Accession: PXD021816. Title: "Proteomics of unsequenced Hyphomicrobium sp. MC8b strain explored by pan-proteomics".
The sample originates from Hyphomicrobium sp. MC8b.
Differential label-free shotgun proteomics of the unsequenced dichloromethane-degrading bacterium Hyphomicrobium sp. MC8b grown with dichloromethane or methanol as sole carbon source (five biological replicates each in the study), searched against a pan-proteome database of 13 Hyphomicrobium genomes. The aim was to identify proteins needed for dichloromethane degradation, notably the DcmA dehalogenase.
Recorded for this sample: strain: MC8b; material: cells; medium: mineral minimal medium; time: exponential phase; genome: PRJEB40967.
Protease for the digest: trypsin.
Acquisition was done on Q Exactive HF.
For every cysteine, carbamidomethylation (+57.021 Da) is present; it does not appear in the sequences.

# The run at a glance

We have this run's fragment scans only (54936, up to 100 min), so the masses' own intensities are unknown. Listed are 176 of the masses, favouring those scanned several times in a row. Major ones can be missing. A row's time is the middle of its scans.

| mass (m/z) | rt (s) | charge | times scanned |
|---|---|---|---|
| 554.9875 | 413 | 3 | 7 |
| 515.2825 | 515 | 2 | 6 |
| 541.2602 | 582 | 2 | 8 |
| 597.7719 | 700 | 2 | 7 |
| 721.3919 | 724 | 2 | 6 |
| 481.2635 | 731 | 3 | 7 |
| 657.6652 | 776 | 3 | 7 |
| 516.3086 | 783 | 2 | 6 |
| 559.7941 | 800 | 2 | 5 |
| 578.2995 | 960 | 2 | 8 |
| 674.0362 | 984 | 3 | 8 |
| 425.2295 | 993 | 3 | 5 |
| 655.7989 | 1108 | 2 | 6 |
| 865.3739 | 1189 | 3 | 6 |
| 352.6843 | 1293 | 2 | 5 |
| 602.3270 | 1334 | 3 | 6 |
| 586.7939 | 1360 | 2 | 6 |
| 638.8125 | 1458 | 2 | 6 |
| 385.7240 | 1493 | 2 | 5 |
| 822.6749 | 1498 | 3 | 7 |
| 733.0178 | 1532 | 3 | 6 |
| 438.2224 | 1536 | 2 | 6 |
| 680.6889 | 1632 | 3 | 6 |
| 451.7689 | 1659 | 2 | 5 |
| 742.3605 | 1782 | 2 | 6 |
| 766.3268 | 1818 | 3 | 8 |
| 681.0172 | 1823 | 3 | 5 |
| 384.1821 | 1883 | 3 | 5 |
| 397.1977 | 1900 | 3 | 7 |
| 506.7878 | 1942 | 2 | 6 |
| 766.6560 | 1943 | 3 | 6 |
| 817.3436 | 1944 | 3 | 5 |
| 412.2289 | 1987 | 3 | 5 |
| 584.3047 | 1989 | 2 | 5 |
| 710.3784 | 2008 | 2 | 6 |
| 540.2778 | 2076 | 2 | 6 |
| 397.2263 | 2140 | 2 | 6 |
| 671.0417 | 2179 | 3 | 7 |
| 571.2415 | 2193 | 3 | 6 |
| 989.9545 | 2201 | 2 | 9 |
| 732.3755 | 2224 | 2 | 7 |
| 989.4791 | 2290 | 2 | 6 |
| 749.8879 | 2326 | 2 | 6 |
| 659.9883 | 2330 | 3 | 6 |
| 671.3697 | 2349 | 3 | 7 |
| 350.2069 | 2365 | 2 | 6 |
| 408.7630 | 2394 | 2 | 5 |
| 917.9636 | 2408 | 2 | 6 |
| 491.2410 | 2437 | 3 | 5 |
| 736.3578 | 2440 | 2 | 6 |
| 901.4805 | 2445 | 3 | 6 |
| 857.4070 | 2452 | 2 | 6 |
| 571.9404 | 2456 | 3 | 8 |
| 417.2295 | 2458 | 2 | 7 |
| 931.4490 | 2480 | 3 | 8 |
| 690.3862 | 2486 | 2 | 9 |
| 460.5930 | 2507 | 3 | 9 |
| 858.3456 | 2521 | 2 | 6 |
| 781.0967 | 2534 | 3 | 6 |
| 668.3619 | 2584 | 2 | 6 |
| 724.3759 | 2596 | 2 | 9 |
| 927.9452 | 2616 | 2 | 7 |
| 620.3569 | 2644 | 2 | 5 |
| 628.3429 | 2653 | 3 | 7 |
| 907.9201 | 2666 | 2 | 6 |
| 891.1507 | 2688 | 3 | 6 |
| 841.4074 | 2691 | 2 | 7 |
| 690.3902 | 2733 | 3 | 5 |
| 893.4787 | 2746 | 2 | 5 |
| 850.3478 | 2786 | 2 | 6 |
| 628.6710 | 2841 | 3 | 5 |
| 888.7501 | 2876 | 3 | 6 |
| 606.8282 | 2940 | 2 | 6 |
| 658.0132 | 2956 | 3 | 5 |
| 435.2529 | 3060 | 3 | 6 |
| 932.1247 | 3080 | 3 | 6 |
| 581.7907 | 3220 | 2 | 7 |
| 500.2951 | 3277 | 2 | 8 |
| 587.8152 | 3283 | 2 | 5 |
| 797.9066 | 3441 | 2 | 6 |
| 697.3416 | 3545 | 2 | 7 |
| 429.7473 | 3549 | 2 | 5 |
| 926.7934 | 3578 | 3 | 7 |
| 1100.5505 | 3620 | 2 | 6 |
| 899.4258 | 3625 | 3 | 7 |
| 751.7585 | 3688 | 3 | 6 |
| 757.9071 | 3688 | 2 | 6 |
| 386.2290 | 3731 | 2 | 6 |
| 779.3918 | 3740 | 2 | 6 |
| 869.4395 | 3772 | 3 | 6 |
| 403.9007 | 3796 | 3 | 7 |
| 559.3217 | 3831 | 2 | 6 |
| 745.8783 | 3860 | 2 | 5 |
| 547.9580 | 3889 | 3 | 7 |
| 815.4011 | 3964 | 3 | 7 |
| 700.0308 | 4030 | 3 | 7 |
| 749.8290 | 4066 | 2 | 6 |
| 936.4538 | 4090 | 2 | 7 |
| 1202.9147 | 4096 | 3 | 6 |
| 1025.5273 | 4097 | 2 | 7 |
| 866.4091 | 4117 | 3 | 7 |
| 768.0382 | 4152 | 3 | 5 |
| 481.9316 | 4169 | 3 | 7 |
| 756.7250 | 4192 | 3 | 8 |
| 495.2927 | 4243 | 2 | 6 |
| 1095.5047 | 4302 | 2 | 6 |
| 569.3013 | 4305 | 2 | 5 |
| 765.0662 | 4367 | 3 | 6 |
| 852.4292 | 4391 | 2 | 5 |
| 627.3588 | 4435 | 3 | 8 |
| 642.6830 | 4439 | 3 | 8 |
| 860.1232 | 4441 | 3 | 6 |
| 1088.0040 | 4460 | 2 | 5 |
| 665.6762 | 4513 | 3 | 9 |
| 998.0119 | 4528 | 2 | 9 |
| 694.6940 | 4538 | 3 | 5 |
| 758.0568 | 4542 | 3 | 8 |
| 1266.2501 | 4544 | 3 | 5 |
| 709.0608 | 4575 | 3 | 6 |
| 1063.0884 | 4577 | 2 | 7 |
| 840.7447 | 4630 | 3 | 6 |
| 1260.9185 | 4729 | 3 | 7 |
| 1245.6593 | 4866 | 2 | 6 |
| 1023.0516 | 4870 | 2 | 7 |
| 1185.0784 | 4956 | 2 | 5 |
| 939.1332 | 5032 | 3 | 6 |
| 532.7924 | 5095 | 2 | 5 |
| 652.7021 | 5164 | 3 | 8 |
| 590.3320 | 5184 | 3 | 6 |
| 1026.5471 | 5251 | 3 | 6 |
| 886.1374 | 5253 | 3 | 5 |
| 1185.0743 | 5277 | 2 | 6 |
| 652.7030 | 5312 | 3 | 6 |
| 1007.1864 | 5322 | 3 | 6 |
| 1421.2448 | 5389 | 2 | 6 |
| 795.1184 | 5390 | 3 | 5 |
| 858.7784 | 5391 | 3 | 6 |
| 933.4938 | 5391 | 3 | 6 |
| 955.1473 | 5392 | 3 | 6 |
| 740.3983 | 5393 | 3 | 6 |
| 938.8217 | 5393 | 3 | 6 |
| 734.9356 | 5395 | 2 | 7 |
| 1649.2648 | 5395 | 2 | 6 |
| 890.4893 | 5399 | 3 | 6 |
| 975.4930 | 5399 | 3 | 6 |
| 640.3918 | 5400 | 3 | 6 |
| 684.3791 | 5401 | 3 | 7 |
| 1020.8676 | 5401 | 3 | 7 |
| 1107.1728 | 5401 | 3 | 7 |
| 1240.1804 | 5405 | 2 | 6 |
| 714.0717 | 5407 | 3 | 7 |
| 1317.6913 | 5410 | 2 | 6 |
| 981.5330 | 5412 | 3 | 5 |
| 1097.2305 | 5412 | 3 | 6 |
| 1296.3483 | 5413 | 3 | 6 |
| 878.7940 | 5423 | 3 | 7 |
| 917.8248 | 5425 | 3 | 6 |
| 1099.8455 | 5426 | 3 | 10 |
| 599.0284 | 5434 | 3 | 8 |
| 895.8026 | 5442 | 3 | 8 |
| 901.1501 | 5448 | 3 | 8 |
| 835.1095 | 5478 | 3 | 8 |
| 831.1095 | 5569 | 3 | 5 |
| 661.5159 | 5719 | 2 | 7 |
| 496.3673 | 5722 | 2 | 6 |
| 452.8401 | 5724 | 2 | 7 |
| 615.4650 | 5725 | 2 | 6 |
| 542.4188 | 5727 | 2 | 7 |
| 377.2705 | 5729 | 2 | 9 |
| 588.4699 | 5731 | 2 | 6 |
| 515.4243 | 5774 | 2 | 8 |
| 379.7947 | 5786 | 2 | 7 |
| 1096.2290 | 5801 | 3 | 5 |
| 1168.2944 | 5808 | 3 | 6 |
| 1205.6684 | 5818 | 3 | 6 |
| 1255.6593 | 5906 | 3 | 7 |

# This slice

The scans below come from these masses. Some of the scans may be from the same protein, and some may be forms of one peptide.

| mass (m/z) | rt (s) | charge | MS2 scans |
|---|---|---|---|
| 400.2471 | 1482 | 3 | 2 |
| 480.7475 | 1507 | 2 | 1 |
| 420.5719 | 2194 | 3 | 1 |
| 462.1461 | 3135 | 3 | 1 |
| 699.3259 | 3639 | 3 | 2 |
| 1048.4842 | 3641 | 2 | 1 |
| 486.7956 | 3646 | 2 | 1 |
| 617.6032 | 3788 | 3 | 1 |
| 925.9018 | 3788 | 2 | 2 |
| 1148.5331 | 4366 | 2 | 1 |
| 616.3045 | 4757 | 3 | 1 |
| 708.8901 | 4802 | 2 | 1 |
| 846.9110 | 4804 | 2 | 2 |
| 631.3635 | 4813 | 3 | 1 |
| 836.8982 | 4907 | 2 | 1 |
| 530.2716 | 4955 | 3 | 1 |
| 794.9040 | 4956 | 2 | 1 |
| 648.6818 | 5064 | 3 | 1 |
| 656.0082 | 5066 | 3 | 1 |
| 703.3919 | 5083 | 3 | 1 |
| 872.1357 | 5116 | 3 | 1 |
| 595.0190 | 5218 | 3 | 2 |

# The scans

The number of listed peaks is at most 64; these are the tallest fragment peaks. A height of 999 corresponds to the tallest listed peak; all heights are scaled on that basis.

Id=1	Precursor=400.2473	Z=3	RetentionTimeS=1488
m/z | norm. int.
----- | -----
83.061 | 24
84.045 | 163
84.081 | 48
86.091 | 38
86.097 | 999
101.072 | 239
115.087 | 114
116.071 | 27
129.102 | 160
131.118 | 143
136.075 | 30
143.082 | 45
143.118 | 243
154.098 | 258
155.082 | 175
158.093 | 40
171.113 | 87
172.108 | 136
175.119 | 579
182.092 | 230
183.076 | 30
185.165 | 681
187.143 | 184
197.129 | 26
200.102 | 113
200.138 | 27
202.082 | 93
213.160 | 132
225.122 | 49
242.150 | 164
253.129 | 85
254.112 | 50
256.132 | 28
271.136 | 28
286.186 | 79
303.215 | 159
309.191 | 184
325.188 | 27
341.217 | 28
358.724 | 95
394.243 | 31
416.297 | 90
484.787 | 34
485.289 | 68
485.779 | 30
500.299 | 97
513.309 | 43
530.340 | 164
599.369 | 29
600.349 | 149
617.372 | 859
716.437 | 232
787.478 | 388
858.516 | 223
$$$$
Candidate: unidentified

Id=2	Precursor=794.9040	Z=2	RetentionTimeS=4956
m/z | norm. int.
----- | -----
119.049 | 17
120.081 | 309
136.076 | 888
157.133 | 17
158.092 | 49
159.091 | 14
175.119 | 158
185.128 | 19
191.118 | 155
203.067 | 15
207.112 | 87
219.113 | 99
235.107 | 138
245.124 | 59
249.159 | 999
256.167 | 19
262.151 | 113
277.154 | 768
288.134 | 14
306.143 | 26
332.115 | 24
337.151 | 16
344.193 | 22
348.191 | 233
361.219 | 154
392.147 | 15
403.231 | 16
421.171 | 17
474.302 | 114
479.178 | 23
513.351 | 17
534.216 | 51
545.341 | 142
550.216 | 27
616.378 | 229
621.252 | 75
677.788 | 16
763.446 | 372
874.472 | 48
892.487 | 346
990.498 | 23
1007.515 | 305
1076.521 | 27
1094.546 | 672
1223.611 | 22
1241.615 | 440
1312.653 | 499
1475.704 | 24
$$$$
Candidate: LYAFSDEFAAIVSR
Confidence: 99%
Peak identities: F immonium (120.081) | Y immonium (136.076) | int(AI-28) (157.133) | y1-17 (158.092) | y1 (175.119) | int(AI) (185.128) | int(AF-28) (191.118) | int(SD) (203.067) | int(YA-28) (207.112) | int(AF) (219.113) | int(YA) (235.107) | y2-17 (245.124) | a2 (249.159) | int(AAI) (256.167) | y2 (262.151) | b2 (277.154) | int(AFS-18) (288.134) | int(AFS) (306.143) | y3-17 (344.193) | b3 (348.191) | y3 (361.219) | int(DEF) (392.147) | int(FAAI) (403.231) | int(AFSD) (421.171) | y4 (474.302) | int(FSDE) (479.178) | y5 (545.341) | y6 (616.378) | y7 (763.446) | y8-18 (874.472) | y8 (892.487) | y9 (1007.515) | y10 (1094.546) | y11-18 (1223.611) | y11 (1241.615) | y12 (1312.653) | y13 (1475.704)

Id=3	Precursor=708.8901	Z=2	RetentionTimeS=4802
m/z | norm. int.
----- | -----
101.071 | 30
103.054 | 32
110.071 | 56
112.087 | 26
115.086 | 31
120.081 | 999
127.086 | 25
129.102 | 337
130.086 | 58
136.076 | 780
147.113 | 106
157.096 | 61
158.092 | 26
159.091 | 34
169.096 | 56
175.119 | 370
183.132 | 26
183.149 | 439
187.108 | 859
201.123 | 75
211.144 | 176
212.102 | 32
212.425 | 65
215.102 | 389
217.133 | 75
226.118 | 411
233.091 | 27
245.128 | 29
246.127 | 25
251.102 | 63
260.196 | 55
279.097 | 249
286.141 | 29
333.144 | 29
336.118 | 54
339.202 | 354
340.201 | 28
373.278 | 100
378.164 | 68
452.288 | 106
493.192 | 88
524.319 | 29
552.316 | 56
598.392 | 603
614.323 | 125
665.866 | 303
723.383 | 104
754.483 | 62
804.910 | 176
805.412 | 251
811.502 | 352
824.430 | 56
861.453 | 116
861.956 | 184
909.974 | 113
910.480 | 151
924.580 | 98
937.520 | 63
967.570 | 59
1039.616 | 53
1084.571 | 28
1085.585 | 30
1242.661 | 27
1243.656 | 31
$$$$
Candidate: DVYDIGGVPQILK
Confidence: 99%
Peak identities: Q immonium (101.071) | y1-18 (129.102) | y1-17 (130.086) | Y immonium (136.076) | y1 (147.113) | a2 (187.108) | b2 (215.102) | y2 (260.196) | int(DIG) (286.141) | int(PQI) (339.202) | y3 (373.278) | b3 (378.164) | int(PQIL) (452.288) | b4 (493.192) | y5 (598.392) | y7 (754.483) | y8 (811.502) | y9 (924.580) | y10 (1039.616)

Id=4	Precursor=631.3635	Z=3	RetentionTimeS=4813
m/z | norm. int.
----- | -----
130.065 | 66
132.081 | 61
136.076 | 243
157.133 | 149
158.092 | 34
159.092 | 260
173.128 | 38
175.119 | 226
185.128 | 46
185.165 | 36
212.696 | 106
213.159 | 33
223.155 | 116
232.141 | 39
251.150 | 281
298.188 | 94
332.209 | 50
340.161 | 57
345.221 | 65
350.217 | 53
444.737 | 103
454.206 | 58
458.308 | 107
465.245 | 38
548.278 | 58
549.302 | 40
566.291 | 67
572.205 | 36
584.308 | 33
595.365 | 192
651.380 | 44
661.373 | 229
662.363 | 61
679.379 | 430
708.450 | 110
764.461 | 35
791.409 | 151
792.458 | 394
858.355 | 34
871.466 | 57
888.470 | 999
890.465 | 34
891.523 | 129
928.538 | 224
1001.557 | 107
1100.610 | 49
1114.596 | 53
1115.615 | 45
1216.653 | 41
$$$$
Candidate: HLVDTLIVIPNQNLFR
Confidence: 99%
Peak identities: y1-17 (158.092) | y1 (175.119) | int(LV-28) (185.165) | int(LV) (213.159) | a2 (223.155) | b2 (251.150) | b3-18 (332.209) | int(PNQ) (340.161) | b3 (350.217) | y7^2 (444.737) | int(PNQN) (454.206) | b4 (465.245) | b5-18 (548.278) | b5 (566.291) | a6 (651.380) | b6-18 (661.373) | b6 (679.379) | a7 (764.461) | y6 (791.409) | b7 (792.458) | y7 (888.470) | b8 (891.523) | y8 (1001.557) | y9 (1100.610)

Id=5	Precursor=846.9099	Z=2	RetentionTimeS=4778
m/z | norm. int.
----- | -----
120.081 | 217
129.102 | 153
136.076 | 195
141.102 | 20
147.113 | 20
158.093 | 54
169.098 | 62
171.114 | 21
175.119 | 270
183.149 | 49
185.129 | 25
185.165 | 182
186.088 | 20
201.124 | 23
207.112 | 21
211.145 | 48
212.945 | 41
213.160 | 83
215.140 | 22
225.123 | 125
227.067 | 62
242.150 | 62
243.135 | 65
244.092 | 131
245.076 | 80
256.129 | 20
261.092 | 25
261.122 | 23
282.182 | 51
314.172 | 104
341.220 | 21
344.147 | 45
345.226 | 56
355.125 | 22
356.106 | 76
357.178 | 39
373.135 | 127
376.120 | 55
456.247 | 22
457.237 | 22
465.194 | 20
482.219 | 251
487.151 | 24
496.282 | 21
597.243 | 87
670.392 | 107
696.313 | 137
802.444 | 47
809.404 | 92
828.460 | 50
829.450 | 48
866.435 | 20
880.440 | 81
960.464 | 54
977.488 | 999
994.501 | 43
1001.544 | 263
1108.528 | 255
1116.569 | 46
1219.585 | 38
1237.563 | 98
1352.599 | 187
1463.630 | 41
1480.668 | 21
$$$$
Candidate: VLQDEMPAIVDCFR
Confidence: 99%
Peak identities: F immonium (120.081) | int(PA-28) (141.102) | y1-17 (158.093) | int(PA) (169.098) | y1 (175.119) | int(AI) (185.129) | a2 (185.165) | b2 (213.160) | int(DE-18) (227.067) | int(LQ) (242.150) | int(QD) (244.092) | int(DE) (245.076) | int(EM) (261.092) | int(PAI) (282.182) | b3 (341.220) | int(QDE-18) (355.125) | int(LQD) (357.178) | int(QDE) (373.135) | int(DEM) (376.120) | b4 (456.247) | y3-17 (465.194) | y3 (482.219) | y4 (597.243) | y5 (696.313) | y6 (809.404) | y7 (880.440) | y8-17 (960.464) | y8 (977.488) | y9 (1108.528) | y10 (1237.563) | y11 (1352.599) | y12-17 (1463.630) | y12 (1480.668)

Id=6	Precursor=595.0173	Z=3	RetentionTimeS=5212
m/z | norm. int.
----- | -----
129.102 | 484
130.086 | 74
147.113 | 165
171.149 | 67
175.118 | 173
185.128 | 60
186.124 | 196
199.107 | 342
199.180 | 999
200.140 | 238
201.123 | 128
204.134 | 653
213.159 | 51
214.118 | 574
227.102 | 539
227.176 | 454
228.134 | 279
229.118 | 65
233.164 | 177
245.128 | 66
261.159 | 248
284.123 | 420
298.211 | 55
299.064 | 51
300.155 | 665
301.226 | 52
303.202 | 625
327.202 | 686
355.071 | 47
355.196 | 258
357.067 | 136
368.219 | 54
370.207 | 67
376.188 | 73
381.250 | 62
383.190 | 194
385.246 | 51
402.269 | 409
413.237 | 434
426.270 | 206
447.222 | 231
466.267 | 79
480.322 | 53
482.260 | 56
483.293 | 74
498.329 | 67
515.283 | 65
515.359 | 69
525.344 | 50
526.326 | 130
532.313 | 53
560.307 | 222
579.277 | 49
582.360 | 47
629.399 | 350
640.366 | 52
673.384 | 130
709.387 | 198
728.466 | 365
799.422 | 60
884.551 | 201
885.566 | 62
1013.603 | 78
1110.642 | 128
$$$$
Candidate: IIADIFPEGVVNIVVGK
Confidence: 99%
Peak identities: y1-18 (129.102) | y1-17 (130.086) | y1 (147.113) | int(IA) (185.128) | y2-18 (186.124) | int(PE-28) (199.107) | a2 (199.180) | int(NI-28) (200.140) | int(DI-28) (201.123) | y2 (204.134) | int(IV) (213.159) | int(VN) (214.118) | int(PE) (227.102) | b2 (227.176) | int(NI) (228.134) | int(DI) (229.118) | int(IF-28) (233.164) | int(FP) (245.128) | int(IF) (261.159) | int(PEG) (284.123) | b3 (298.211) | int(IAD) (300.155) | y3 (303.202) | int(VNI) (327.202) | int(GVVN) (370.207) | int(DIF) (376.188) | int(PEGV) (383.190) | y4-17 (385.246) | y4 (402.269) | b4 (413.237) | int(VVNI) (426.270) | int(ADIF) (447.222) | int(PEGVV) (482.260) | y5-17 (498.329) | y5 (515.359) | b5 (526.326) | y6 (629.399) | b6 (673.384) | y7 (728.466) | y9 (884.551) | y10 (1013.603) | y11 (1110.642)

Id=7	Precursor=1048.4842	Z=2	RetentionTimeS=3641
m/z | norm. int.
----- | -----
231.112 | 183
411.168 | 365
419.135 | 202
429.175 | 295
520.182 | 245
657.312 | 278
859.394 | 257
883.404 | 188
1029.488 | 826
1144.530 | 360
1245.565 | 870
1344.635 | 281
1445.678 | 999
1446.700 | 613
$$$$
Candidate: EFCTITVTDGIAMGHQGMK
Confidence: 90%
Peak identities: b3-18 (419.135) | b4-18 (520.182) | y6 (657.312) | y8 (859.394) | y10 (1029.488) | y11 (1144.530) | y12 (1245.565) | y13 (1344.635) | y14 (1445.678)

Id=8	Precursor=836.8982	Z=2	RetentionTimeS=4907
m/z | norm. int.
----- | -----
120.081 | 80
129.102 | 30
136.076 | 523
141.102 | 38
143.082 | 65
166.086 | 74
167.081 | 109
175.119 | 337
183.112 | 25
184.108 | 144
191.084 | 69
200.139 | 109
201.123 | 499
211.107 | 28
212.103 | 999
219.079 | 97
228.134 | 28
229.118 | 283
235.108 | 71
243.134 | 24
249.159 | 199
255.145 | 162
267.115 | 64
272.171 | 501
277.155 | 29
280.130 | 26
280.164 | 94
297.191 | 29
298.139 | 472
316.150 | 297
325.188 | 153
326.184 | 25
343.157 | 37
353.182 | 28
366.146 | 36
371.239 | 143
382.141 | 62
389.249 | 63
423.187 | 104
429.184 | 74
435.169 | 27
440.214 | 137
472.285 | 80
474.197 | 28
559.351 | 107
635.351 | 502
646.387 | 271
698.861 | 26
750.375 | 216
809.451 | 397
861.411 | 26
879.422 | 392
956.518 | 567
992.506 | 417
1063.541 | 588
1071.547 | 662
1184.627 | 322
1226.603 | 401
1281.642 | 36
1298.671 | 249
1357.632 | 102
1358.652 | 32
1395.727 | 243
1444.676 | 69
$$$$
Candidate: DLSMYALEDYTVPR
Confidence: 99%
Peak identities: Y immonium (136.076) | y1 (175.119) | int(SM-28) (191.084) | a2 (201.123) | b2-18 (211.107) | int(SM) (219.079) | b2 (229.118) | int(YA) (235.108) | int(LE) (243.134) | y2-17 (255.145) | y2 (272.171) | b3-18 (298.139) | b3 (316.150) | int(MYA) (366.146) | y3 (371.239) | int(SMY) (382.141) | b4-18 (429.184) | y7^2 (440.214) | y4 (472.285) | y5 (635.351) | y6 (750.375) | y7-18 (861.411) | y7 (879.422) | y8 (992.506) | y9 (1063.541) | y10 (1226.603) | y11 (1357.632) | y12 (1444.676)

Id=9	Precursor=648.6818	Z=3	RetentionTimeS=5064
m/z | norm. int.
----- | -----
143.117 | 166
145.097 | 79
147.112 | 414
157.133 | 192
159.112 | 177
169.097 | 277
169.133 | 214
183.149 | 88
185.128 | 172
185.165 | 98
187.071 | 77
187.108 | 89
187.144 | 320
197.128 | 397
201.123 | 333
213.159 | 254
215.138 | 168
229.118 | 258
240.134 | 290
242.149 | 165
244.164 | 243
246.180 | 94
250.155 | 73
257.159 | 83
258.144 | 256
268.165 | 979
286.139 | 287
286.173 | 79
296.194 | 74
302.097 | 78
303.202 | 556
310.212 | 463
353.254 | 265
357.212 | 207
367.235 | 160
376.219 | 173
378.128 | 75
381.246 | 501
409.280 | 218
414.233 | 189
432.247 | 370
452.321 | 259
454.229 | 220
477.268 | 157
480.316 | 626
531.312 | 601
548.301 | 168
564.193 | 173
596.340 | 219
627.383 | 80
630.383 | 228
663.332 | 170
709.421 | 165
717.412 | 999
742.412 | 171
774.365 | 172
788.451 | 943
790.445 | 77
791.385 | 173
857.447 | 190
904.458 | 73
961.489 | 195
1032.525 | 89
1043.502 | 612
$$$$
Candidate: APVIVFDDADIASVVEGVK
Confidence: 99%
Peak identities: y1 (147.112) | int(IA-28) (157.133) | int(SV-28) (159.112) | b2 (169.097) | int(PV-28) (169.133) | int(IA) (185.128) | int(VI-28) (185.165) | int(DA) (187.071) | int(SV) (187.108) | int(PV) (197.128) | int(DI-28) (201.123) | int(VI) (213.159) | int(DI) (229.118) | int(ASV-18) (240.134) | y2 (246.180) | b3-18 (250.155) | y5-18^2 (257.159) | int(ASV) (258.144) | b3 (268.165) | int(VEG) (286.139) | y3-17 (286.173) | int(DDA) (302.097) | y3 (303.202) | int(PVI) (310.212) | a4 (353.254) | int(ASVV) (357.212) | int(FDD) (378.128) | b4 (381.246) | int(PVIV) (409.280) | y4-18 (414.233) | y4 (432.247) | a5 (452.321) | b5 (480.316) | y5 (531.312) | b6 (627.383) | y6 (630.383) | y7 (717.412) | b7 (742.412) | y8 (788.451) | b8 (857.447) | b10 (1043.502)

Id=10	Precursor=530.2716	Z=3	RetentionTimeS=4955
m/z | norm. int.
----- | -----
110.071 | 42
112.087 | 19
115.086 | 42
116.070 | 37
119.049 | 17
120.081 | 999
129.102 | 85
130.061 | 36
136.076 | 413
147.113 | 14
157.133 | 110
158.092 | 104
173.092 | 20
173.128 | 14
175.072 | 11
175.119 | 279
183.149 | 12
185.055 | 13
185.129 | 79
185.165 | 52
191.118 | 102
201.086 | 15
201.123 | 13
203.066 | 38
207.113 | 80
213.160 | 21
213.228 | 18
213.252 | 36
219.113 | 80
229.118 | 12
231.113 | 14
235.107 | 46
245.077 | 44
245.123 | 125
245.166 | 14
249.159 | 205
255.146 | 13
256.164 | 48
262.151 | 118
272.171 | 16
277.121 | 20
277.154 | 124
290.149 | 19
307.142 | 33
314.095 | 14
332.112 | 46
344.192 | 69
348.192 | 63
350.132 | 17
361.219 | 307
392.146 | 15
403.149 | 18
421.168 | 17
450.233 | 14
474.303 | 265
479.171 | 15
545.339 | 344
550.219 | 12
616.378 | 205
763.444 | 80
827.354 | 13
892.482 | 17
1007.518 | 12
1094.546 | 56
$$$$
The same neutral mass as scan 2, at another charge and at about the same time. The peaks in common include scan 2's y3, y4, y5, y6, y7, y8, y9 and y10.
Candidate: LYAFSDEFAAIVSR
Confidence: 99%
Peak identities: R-17 immonium (112.087) | F immonium (120.081) | Y immonium (136.076) | int(AI-28) (157.133) | y1-17 (158.092) | int(SD-28) (175.072) | y1 (175.119) | int(SD-18) (185.055) | int(AI) (185.129) | int(IV-28) (185.165) | int(AF-28) (191.118) | int(SD) (203.066) | int(YA-28) (207.113) | int(IV) (213.160) | int(AF) (219.113) | int(YA) (235.107) | int(DE) (245.077) | y2-17 (245.123) | a2 (249.159) | int(AAI) (256.164) | y2 (262.151) | b2 (277.154) | int(FAA) (290.149) | y3-17 (344.192) | b3 (348.192) | int(FSD) (350.132) | y3 (361.219) | int(DEF) (392.146) | int(AFSD) (421.168) | y4 (474.303) | y5 (545.339) | y6 (616.378) | y7 (763.444) | y8 (892.482) | y9 (1007.518) | y10 (1094.546)

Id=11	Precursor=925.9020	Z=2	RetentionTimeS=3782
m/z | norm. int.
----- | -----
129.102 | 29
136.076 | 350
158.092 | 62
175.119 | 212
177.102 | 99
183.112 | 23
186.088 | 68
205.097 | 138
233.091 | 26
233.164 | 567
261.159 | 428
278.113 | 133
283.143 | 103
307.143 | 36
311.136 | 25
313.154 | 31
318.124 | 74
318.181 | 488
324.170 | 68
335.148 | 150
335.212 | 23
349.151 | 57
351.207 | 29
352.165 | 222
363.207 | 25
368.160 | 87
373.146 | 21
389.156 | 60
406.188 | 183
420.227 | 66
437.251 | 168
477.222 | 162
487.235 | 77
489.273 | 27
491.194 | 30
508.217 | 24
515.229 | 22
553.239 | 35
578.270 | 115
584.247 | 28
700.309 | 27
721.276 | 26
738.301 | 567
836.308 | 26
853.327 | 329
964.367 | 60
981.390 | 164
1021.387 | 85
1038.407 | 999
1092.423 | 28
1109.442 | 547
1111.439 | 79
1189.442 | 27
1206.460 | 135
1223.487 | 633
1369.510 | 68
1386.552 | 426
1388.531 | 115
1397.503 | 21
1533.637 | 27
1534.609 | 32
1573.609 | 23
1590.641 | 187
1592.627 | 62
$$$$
Candidate: IFGFYNAGQDCTAACR
Confidence: 99%
Peak identities: Y immonium (136.076) | y1-17 (158.092) | y1 (175.119) | int(FG-28) (177.102) | int(NA) (186.088) | int(FG) (205.097) | a2 (233.164) | b2 (261.159) | int(YN) (278.113) | int(FY-28) (283.143) | int(FY) (311.136) | y2-17 (318.124) | b3 (318.181) | y2 (335.148) | int(YNA) (349.151) | int(FGF) (352.165) | int(GFY) (368.160) | y3-17 (389.156) | y3 (406.188) | y4 (477.222) | y8^2 (491.194) | int(FGFY) (515.229) | y5 (578.270) | y6-17 (721.276) | y6 (738.301) | y7-17 (836.308) | y7 (853.327) | y8-17 (964.367) | y8 (981.390) | y9-17 (1021.387) | y9 (1038.407) | y10-17 (1092.423) | y10 (1109.442) | y11-17 (1206.460) | y11 (1223.487) | y12 (1386.552) | y14-17 (1573.609) | y14 (1590.641)

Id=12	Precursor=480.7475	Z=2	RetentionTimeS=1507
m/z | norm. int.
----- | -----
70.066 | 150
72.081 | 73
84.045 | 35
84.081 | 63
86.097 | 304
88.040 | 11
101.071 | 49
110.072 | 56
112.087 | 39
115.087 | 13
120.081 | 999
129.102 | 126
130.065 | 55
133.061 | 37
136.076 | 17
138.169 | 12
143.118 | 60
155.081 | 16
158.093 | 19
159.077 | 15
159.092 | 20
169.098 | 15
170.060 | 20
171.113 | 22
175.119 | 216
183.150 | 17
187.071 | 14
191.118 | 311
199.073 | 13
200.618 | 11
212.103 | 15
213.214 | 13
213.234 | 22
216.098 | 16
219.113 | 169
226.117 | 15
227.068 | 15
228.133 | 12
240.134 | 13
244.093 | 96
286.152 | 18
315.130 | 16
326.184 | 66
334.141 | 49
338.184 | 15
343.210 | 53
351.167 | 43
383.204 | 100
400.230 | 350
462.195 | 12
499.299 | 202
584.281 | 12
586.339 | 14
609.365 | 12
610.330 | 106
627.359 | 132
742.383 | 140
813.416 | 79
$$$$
Candidate: FADQVGPAR
Confidence: 99%
Peak identities: P immonium (70.066) | V immonium (72.081) | Q-17 immonium (84.045) | D immonium (88.040) | Q immonium (101.071) | R-17 immonium (112.087) | F immonium (120.081) | int(GP) (155.081) | y1-17 (158.093) | int(AD-28) (159.077) | int(PA) (169.098) | y1 (175.119) | int(AD) (187.071) | a2 (191.118) | y4^2 (200.618) | int(DQ-28) (216.098) | b2 (219.113) | int(GPA) (226.117) | int(QV) (228.133) | int(DQ) (244.093) | int(ADQ) (315.130) | y3-17 (326.184) | b3 (334.141) | y3 (343.210) | y4-17 (383.204) | y4 (400.230) | b4 (462.195) | y5 (499.299) | y6-17 (610.330) | y6 (627.359) | y7 (742.383) | y8 (813.416)

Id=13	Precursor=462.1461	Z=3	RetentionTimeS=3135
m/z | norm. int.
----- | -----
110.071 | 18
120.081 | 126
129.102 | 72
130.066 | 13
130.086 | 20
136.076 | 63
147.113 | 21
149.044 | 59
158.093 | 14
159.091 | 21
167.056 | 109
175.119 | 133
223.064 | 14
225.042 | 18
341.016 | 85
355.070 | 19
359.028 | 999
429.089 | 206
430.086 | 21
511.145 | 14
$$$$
Candidate: unknown

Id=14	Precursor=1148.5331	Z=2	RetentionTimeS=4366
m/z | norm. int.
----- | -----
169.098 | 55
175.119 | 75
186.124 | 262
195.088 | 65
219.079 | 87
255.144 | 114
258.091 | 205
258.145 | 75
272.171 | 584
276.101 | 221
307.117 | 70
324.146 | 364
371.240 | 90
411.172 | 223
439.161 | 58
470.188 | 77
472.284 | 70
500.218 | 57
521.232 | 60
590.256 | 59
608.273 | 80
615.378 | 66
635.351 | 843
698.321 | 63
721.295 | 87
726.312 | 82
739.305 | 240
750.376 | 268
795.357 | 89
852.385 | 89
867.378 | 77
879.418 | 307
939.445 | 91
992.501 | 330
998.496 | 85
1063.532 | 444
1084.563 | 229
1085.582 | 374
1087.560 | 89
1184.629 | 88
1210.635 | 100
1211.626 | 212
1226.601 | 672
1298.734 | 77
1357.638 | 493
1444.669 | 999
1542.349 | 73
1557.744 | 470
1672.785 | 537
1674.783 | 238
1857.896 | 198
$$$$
Relative to scan 8, the neutral mass is about 623.27 Da heavier. Shared peaks include that scan's y5, y6, y7, y8, y9, y10, y11 and y12. Shifted by that mass: that scan's b2 to 852.385 (b8 here).
Candidate: MSGYGKDLSMYALEDYTVPR
Confidence: 99%
Peak identities: y1 (175.119) | int(GK) (186.124) | b2 (219.079) | y2-17 (255.144) | b3-18 (258.091) | y2 (272.171) | b3 (276.101) | y3 (371.240) | b4 (439.161) | y4 (472.284) | y5 (635.351) | b7-18 (721.295) | b7 (739.305) | y6 (750.376) | b8 (852.385) | y7 (879.418) | y8 (992.501) | y9 (1063.532) | y10 (1226.601) | y11 (1357.638) | y12 (1444.669) | y13 (1557.744) | y14 (1672.785) | y16 (1857.896)

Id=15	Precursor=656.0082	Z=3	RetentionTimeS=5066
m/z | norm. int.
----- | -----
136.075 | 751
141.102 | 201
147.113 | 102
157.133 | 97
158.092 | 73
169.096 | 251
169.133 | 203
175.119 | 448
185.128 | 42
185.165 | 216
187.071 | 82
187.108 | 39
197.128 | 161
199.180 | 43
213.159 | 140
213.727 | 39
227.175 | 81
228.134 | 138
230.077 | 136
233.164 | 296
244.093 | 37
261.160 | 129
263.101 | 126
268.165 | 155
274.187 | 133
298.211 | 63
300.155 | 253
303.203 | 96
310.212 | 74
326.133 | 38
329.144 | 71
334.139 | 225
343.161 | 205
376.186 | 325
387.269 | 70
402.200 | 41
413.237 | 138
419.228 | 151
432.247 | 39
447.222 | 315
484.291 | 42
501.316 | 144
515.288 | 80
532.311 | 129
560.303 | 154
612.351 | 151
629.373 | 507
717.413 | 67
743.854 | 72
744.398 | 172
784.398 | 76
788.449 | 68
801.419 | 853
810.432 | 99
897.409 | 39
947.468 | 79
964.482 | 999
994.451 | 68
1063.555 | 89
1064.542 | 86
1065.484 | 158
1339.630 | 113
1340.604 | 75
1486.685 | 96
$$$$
Candidate: APVIVFDDADIASVVEGVK, carrying a sodium ion in place of a proton (+21.982 Da) at an undetermined site
Confidence: 40%
Peak identities: a2 (141.102) | y1 (147.113) | b2 (169.096) | b3 (268.165) | y3 (303.203) | y4 (432.247) | y7 (717.413) | y14^2 (743.854) | y8 (788.449) | b10 (1065.484) | y13 (1339.630)

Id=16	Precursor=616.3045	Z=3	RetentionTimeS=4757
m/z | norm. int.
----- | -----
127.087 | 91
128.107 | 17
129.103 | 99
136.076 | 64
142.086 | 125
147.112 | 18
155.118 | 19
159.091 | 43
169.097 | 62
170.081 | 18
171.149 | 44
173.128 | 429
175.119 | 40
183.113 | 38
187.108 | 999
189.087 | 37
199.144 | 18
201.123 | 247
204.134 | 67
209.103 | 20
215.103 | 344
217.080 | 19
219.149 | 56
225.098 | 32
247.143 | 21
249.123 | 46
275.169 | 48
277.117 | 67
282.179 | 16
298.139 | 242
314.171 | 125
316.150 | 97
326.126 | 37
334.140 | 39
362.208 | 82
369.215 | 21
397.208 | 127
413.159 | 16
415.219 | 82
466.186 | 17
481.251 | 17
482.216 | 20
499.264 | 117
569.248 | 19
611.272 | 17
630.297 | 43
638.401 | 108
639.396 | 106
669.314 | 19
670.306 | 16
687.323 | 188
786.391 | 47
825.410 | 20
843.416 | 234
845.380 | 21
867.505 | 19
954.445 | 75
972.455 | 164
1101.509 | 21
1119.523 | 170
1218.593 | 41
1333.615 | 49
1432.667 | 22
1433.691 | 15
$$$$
Candidate: DVTVVDVFEGVGMHSAGK
Confidence: 99%
Peak identities: y1-18 (129.103) | y1 (147.112) | int(VV-28) (171.149) | int(VT-28) (173.128) | int(VT-18) (183.113) | a2 (187.108) | int(VV) (199.144) | int(VT) (201.123) | y2 (204.134) | b2 (215.103) | int(VF-28) (219.149) | int(HS) (225.098) | int(VF) (247.143) | int(FE-28) (249.123) | y3 (275.169) | int(FE) (277.117) | b3-18 (298.139) | int(VVD) (314.171) | b3 (316.150) | int(GMH) (326.126) | int(FEG) (334.140) | y4 (362.208) | b4-18 (397.208) | int(GMHS) (413.159) | b4 (415.219) | y5-18 (481.251) | y5 (499.264) | y6 (630.297) | y7-18 (669.314) | y7-17 (670.306) | y7 (687.323) | y8 (786.391) | y9-18 (825.410) | y9 (843.416) | y10-18 (954.445) | y10 (972.455) | y11-18 (1101.509) | y11 (1119.523) | y12 (1218.593) | y13 (1333.615)

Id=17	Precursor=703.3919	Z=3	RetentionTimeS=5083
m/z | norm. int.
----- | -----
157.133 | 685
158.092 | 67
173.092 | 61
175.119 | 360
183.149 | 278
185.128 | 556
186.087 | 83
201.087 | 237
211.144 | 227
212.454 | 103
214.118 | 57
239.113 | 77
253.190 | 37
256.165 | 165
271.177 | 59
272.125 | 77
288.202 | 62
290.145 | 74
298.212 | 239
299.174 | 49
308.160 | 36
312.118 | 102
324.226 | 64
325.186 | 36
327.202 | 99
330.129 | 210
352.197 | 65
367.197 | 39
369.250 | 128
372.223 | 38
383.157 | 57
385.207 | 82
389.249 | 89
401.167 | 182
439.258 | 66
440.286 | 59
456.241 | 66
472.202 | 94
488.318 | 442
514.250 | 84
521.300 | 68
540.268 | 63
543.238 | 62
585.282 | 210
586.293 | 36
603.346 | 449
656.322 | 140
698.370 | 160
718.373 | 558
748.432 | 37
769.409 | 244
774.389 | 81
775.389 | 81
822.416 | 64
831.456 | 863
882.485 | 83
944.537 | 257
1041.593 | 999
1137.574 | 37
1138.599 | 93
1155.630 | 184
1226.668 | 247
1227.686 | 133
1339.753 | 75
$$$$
Candidate: not identified

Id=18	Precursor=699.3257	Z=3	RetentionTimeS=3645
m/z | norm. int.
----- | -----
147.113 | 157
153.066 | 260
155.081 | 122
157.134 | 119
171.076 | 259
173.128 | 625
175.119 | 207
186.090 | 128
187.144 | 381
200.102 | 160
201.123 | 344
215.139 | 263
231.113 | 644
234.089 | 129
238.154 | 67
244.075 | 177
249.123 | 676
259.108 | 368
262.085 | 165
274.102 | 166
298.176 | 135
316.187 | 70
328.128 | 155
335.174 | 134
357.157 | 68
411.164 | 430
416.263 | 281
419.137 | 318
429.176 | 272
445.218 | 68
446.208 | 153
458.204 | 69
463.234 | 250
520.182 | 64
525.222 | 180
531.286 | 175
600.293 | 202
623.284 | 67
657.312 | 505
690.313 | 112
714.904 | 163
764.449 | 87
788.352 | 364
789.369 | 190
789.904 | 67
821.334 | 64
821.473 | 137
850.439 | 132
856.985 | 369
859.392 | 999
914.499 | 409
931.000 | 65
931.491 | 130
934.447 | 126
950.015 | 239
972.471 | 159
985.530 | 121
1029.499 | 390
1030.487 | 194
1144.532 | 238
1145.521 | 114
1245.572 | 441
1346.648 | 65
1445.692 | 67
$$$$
Same neutral mass as scan 7, in a different charge state and at about the same time. Recurring here: scan 7's y6, y8, y10, y11, y12 and y14.
Candidate: EFCTITVTDGIAMGHQGMK
Confidence: 99%
Peak identities: y1 (147.113) | a2 (249.123) | b2-18 (259.108) | int(TDG) (274.102) | int(TIT-18) (298.176) | int(TIT) (316.187) | y3 (335.174) | b3-18 (419.137) | y4-17 (446.208) | y4 (463.234) | b4-18 (520.182) | y5 (600.293) | y12^2 (623.284) | y6 (657.312) | y7 (788.352) | y8 (859.392) | b8-18 (934.447) | y9 (972.471) | y10 (1029.499) | y11 (1144.532) | y12 (1245.572) | y14 (1445.692)

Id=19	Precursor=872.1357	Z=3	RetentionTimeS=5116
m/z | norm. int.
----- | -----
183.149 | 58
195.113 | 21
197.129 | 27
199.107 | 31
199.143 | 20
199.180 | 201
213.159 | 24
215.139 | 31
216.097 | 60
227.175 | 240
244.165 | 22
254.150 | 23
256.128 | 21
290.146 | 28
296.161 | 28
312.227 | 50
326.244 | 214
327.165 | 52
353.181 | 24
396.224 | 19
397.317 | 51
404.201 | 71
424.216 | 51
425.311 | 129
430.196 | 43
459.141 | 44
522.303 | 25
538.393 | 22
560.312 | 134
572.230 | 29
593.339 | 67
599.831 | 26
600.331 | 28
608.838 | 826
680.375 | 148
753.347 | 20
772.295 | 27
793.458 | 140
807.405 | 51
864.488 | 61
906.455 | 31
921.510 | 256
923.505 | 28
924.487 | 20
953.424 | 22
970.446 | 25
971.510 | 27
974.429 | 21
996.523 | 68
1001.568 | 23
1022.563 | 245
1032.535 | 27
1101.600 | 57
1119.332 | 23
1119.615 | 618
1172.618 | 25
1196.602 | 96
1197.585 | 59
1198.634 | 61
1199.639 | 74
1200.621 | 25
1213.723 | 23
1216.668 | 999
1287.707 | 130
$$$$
Candidate: LIVVLNDNDMSIAPPTGALSAYLAR
Confidence: 99%
Peak identities: int(PP) (195.113) | int(PT) (199.107) | int(VV) (199.143) | a2 (199.180) | int(IV) (213.159) | b2 (227.175) | int(PTG) (256.128) | int(PPT) (296.161) | int(IVV) (312.227) | b3 (326.244) | int(PTGA) (327.165) | int(PPTG) (353.181) | a4 (397.317) | int(PPTGA) (424.216) | b4 (425.311) | y4 (522.303) | b5 (538.393) | y11^2 (560.312) | y5 (593.339) | y12-18^2 (599.831) | y12-17^2 (600.331) | y12^2 (608.838) | y6 (680.375) | y7 (793.458) | y8 (864.488) | y9 (921.510) | y10 (1022.563) | y11-18 (1101.600) | y11 (1119.615) | b11-18 (1196.602) | b11-17 (1197.585) | y12-17 (1199.639) | y12 (1216.668) | y13 (1287.707)

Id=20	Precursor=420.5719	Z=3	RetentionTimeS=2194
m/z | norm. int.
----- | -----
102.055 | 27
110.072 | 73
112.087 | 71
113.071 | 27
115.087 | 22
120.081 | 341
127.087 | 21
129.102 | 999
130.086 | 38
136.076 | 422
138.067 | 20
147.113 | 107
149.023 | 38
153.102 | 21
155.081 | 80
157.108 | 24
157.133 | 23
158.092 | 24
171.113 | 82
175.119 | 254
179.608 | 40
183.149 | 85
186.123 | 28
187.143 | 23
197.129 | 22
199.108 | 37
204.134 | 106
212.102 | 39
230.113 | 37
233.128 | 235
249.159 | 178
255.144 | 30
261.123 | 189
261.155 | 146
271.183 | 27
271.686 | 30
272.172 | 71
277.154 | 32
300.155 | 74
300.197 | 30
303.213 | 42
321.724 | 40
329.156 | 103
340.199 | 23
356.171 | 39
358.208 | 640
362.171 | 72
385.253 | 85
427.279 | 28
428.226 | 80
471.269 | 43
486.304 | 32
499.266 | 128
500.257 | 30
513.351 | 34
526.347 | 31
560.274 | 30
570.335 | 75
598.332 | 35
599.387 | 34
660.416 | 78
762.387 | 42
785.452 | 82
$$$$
Candidate: TPYIADLKPGGK
Confidence: 99%
Peak identities: y1-18 (129.102) | y1-17 (130.086) | Y immonium (136.076) | y1 (147.113) | a2 (171.113) | y4^2 (179.608) | y2-18 (186.123) | b2 (199.108) | y2 (204.134) | int(PGG) (212.102) | y3 (261.155) | int(IAD) (300.155) | y6^2 (300.197) | y4-18 (340.199) | y4 (358.208) | b3 (362.171) | y5 (486.304) | int(PYIAD) (560.274) | y6 (599.387) | y8 (785.452)
Probably mixed in: RGDVAVFKLPR/3 at m/z 419.92, with y1 (175.119) | y2 (272.172) | b3 (329.156) | y3 (385.253) | b4 (428.226) | b5 (499.266) | y4 (513.351) | b6 (598.332) | y5 (660.416)

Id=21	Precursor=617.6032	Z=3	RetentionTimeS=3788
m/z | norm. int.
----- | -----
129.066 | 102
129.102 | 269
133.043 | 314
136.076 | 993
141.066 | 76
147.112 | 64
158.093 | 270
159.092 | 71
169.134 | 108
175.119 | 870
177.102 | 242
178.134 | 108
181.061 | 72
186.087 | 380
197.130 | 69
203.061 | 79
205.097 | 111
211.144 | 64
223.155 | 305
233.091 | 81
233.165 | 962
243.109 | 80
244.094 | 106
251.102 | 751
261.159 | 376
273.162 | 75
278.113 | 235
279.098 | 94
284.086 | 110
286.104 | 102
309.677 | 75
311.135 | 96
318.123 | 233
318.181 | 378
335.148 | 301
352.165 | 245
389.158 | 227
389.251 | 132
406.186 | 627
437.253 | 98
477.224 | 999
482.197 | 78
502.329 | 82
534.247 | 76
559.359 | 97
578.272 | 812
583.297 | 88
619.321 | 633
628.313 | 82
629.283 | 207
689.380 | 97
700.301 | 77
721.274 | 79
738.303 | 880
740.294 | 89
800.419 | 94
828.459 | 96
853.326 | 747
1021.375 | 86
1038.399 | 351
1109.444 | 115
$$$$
The same neutral mass as scan 11, at another charge and at about the same time. Shared peaks include scan 11's y2, y3, y4, y5, y6, y7, y9 and y10.
Candidate: IFGFYNAGQDCTAACR
Confidence: 99%
Peak identities: int(AG) (129.066) | C(cam) immonium (133.043) | Y immonium (136.076) | y1-17 (158.093) | y1 (175.119) | int(FG-28) (177.102) | int(NA) (186.087) | int(FG) (205.097) | a2 (233.165) | int(NAG) (243.109) | int(QD) (244.094) | b2 (261.159) | int(YN) (278.113) | y2-17 (318.123) | b3 (318.181) | y2 (335.148) | int(FGF) (352.165) | y3-17 (389.158) | y3 (406.186) | y4 (477.224) | y8-18^2 (482.197) | y5 (578.272) | b5 (628.313) | y6-17 (721.274) | y6 (738.303) | y7 (853.326) | y9-17 (1021.375) | y9 (1038.399) | y10 (1109.444)

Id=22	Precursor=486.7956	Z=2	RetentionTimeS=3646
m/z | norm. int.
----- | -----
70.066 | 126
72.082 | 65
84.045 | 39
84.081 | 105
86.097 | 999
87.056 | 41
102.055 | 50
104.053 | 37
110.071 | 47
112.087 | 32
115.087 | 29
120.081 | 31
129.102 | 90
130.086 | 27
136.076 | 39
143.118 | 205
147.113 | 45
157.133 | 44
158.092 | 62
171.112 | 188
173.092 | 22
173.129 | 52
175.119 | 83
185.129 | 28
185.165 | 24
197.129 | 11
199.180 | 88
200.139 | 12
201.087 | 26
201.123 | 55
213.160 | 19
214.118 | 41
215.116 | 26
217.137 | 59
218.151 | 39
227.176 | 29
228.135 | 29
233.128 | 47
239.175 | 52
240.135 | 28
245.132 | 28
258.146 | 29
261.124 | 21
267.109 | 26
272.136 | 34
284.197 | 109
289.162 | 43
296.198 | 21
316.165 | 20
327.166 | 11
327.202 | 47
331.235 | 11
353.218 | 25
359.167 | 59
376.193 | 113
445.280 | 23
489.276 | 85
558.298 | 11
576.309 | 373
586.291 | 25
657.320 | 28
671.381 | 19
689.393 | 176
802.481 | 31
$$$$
Candidate: GLLLSISGGR
Confidence: 99%
Peak identities: L/I immonium (86.097) | R-17 immonium (112.087) | a2 (143.118) | y1-17 (158.092) | b2 (171.112) | int(LS-28) (173.129) | y1 (175.119) | int(LL-28) (199.180) | int(LS) (201.123) | y2-17 (215.116) | int(LL) (227.176) | int(ISG-18) (240.135) | int(ISG) (258.146) | y3-17 (272.136) | b3 (284.197) | y3 (289.162) | y4-17 (359.167) | y4 (376.193) | y5 (489.276) | y6-18 (558.298) | y6 (576.309) | y7-18 (671.381) | y7 (689.393) | y8 (802.481)

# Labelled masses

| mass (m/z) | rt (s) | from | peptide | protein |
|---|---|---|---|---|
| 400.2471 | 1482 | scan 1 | unlabelled | - |
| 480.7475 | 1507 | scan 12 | FADQVGPAR | ilvD |
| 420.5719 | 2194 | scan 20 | TPYIADLKPGGK | a variant or close relative of ilvD |
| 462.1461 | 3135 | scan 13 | unlabelled | - |
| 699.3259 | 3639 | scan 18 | EFCTITVTDGIAMGHQGMK | ilvD |
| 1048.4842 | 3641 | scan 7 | EFCTITVTDGIAMGHQGMK | ilvD |
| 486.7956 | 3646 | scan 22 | GLLLSISGGR | ftsZ |
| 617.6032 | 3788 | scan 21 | IFGFYNAGQDCTAACR | Aminobutyraldehyde dehydrogenase (A0A1I7NL48) |
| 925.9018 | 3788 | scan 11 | IFGFYNAGQDCTAACR | Aminobutyraldehyde dehydrogenase (A0A1I7NL48) |
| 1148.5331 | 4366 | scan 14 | MSGYGKDLSMYALEDYTVPR | Aminobutyraldehyde dehydrogenase (A0A1I7NL48) |
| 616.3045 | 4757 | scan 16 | DVTVVDVFEGVGMHSAGK | ilvD |
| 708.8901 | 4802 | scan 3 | DVYDIGGVPQILK | ilvD |
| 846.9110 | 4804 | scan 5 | VLQDEMPAIVDCFR | Aminobutyraldehyde dehydrogenase (A0A1I7NL48) |
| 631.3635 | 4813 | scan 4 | HLVDTLIVIPNQNLFR | ftsZ |
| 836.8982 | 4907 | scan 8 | DLSMYALEDYTVPR | Aminobutyraldehyde dehydrogenase (A0A1I7NL48) |
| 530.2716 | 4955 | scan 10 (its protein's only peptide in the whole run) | LYAFSDEFAAIVSR | tolQ (rests on one peptide) |
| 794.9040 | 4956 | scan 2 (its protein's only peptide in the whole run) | LYAFSDEFAAIVSR | tolQ (rests on one peptide) |
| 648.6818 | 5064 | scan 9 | APVIVFDDADIASVVEGVK | Aminobutyraldehyde dehydrogenase (A0A1I7NL48) |
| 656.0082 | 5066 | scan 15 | APVIVFDDADIASVVEGVK with a sodium ion in place of a proton (+21.982 Da); the site is not settled (only a guess) | Aminobutyraldehyde dehydrogenase (A0A1I7NL48), if the peptide is right |
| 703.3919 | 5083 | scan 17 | unlabelled | - |
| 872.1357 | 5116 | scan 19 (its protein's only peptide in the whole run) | LIVVLNDNDMSIAPPTGALSAYLAR | dxs (rests on one peptide) |
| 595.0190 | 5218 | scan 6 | IIADIFPEGVVNIVVGK | Aminobutyraldehyde dehydrogenase (A0A1I7NL48) |

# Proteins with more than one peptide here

- Scans 3, 7, 12, 16, 18 and 20: 5 peptides of Dihydroxy-acid dehydratase (ilvD, N0B241, Hyphomicrobium denitrificans) or of its close relatives.
- Scans 4 and 22: 2 peptides of Cell division protein FtsZ (ftsZ, A0A1I7MU21, Hyphomicrobium facile). These scans cover residues 159-174 and 263-272 of its 529 residues.
- Scans 5, 6, 8, 9, 11, 14 and 21: 6 peptides of Aminobutyraldehyde dehydrogenase (SAMN04488557_2568, A0A1I7NL48, Hyphomicrobium facile). These scans cover residues 97-110, 188-204, 252-286 and 450-469 of its 475 residues. Scan 15 may belong here too.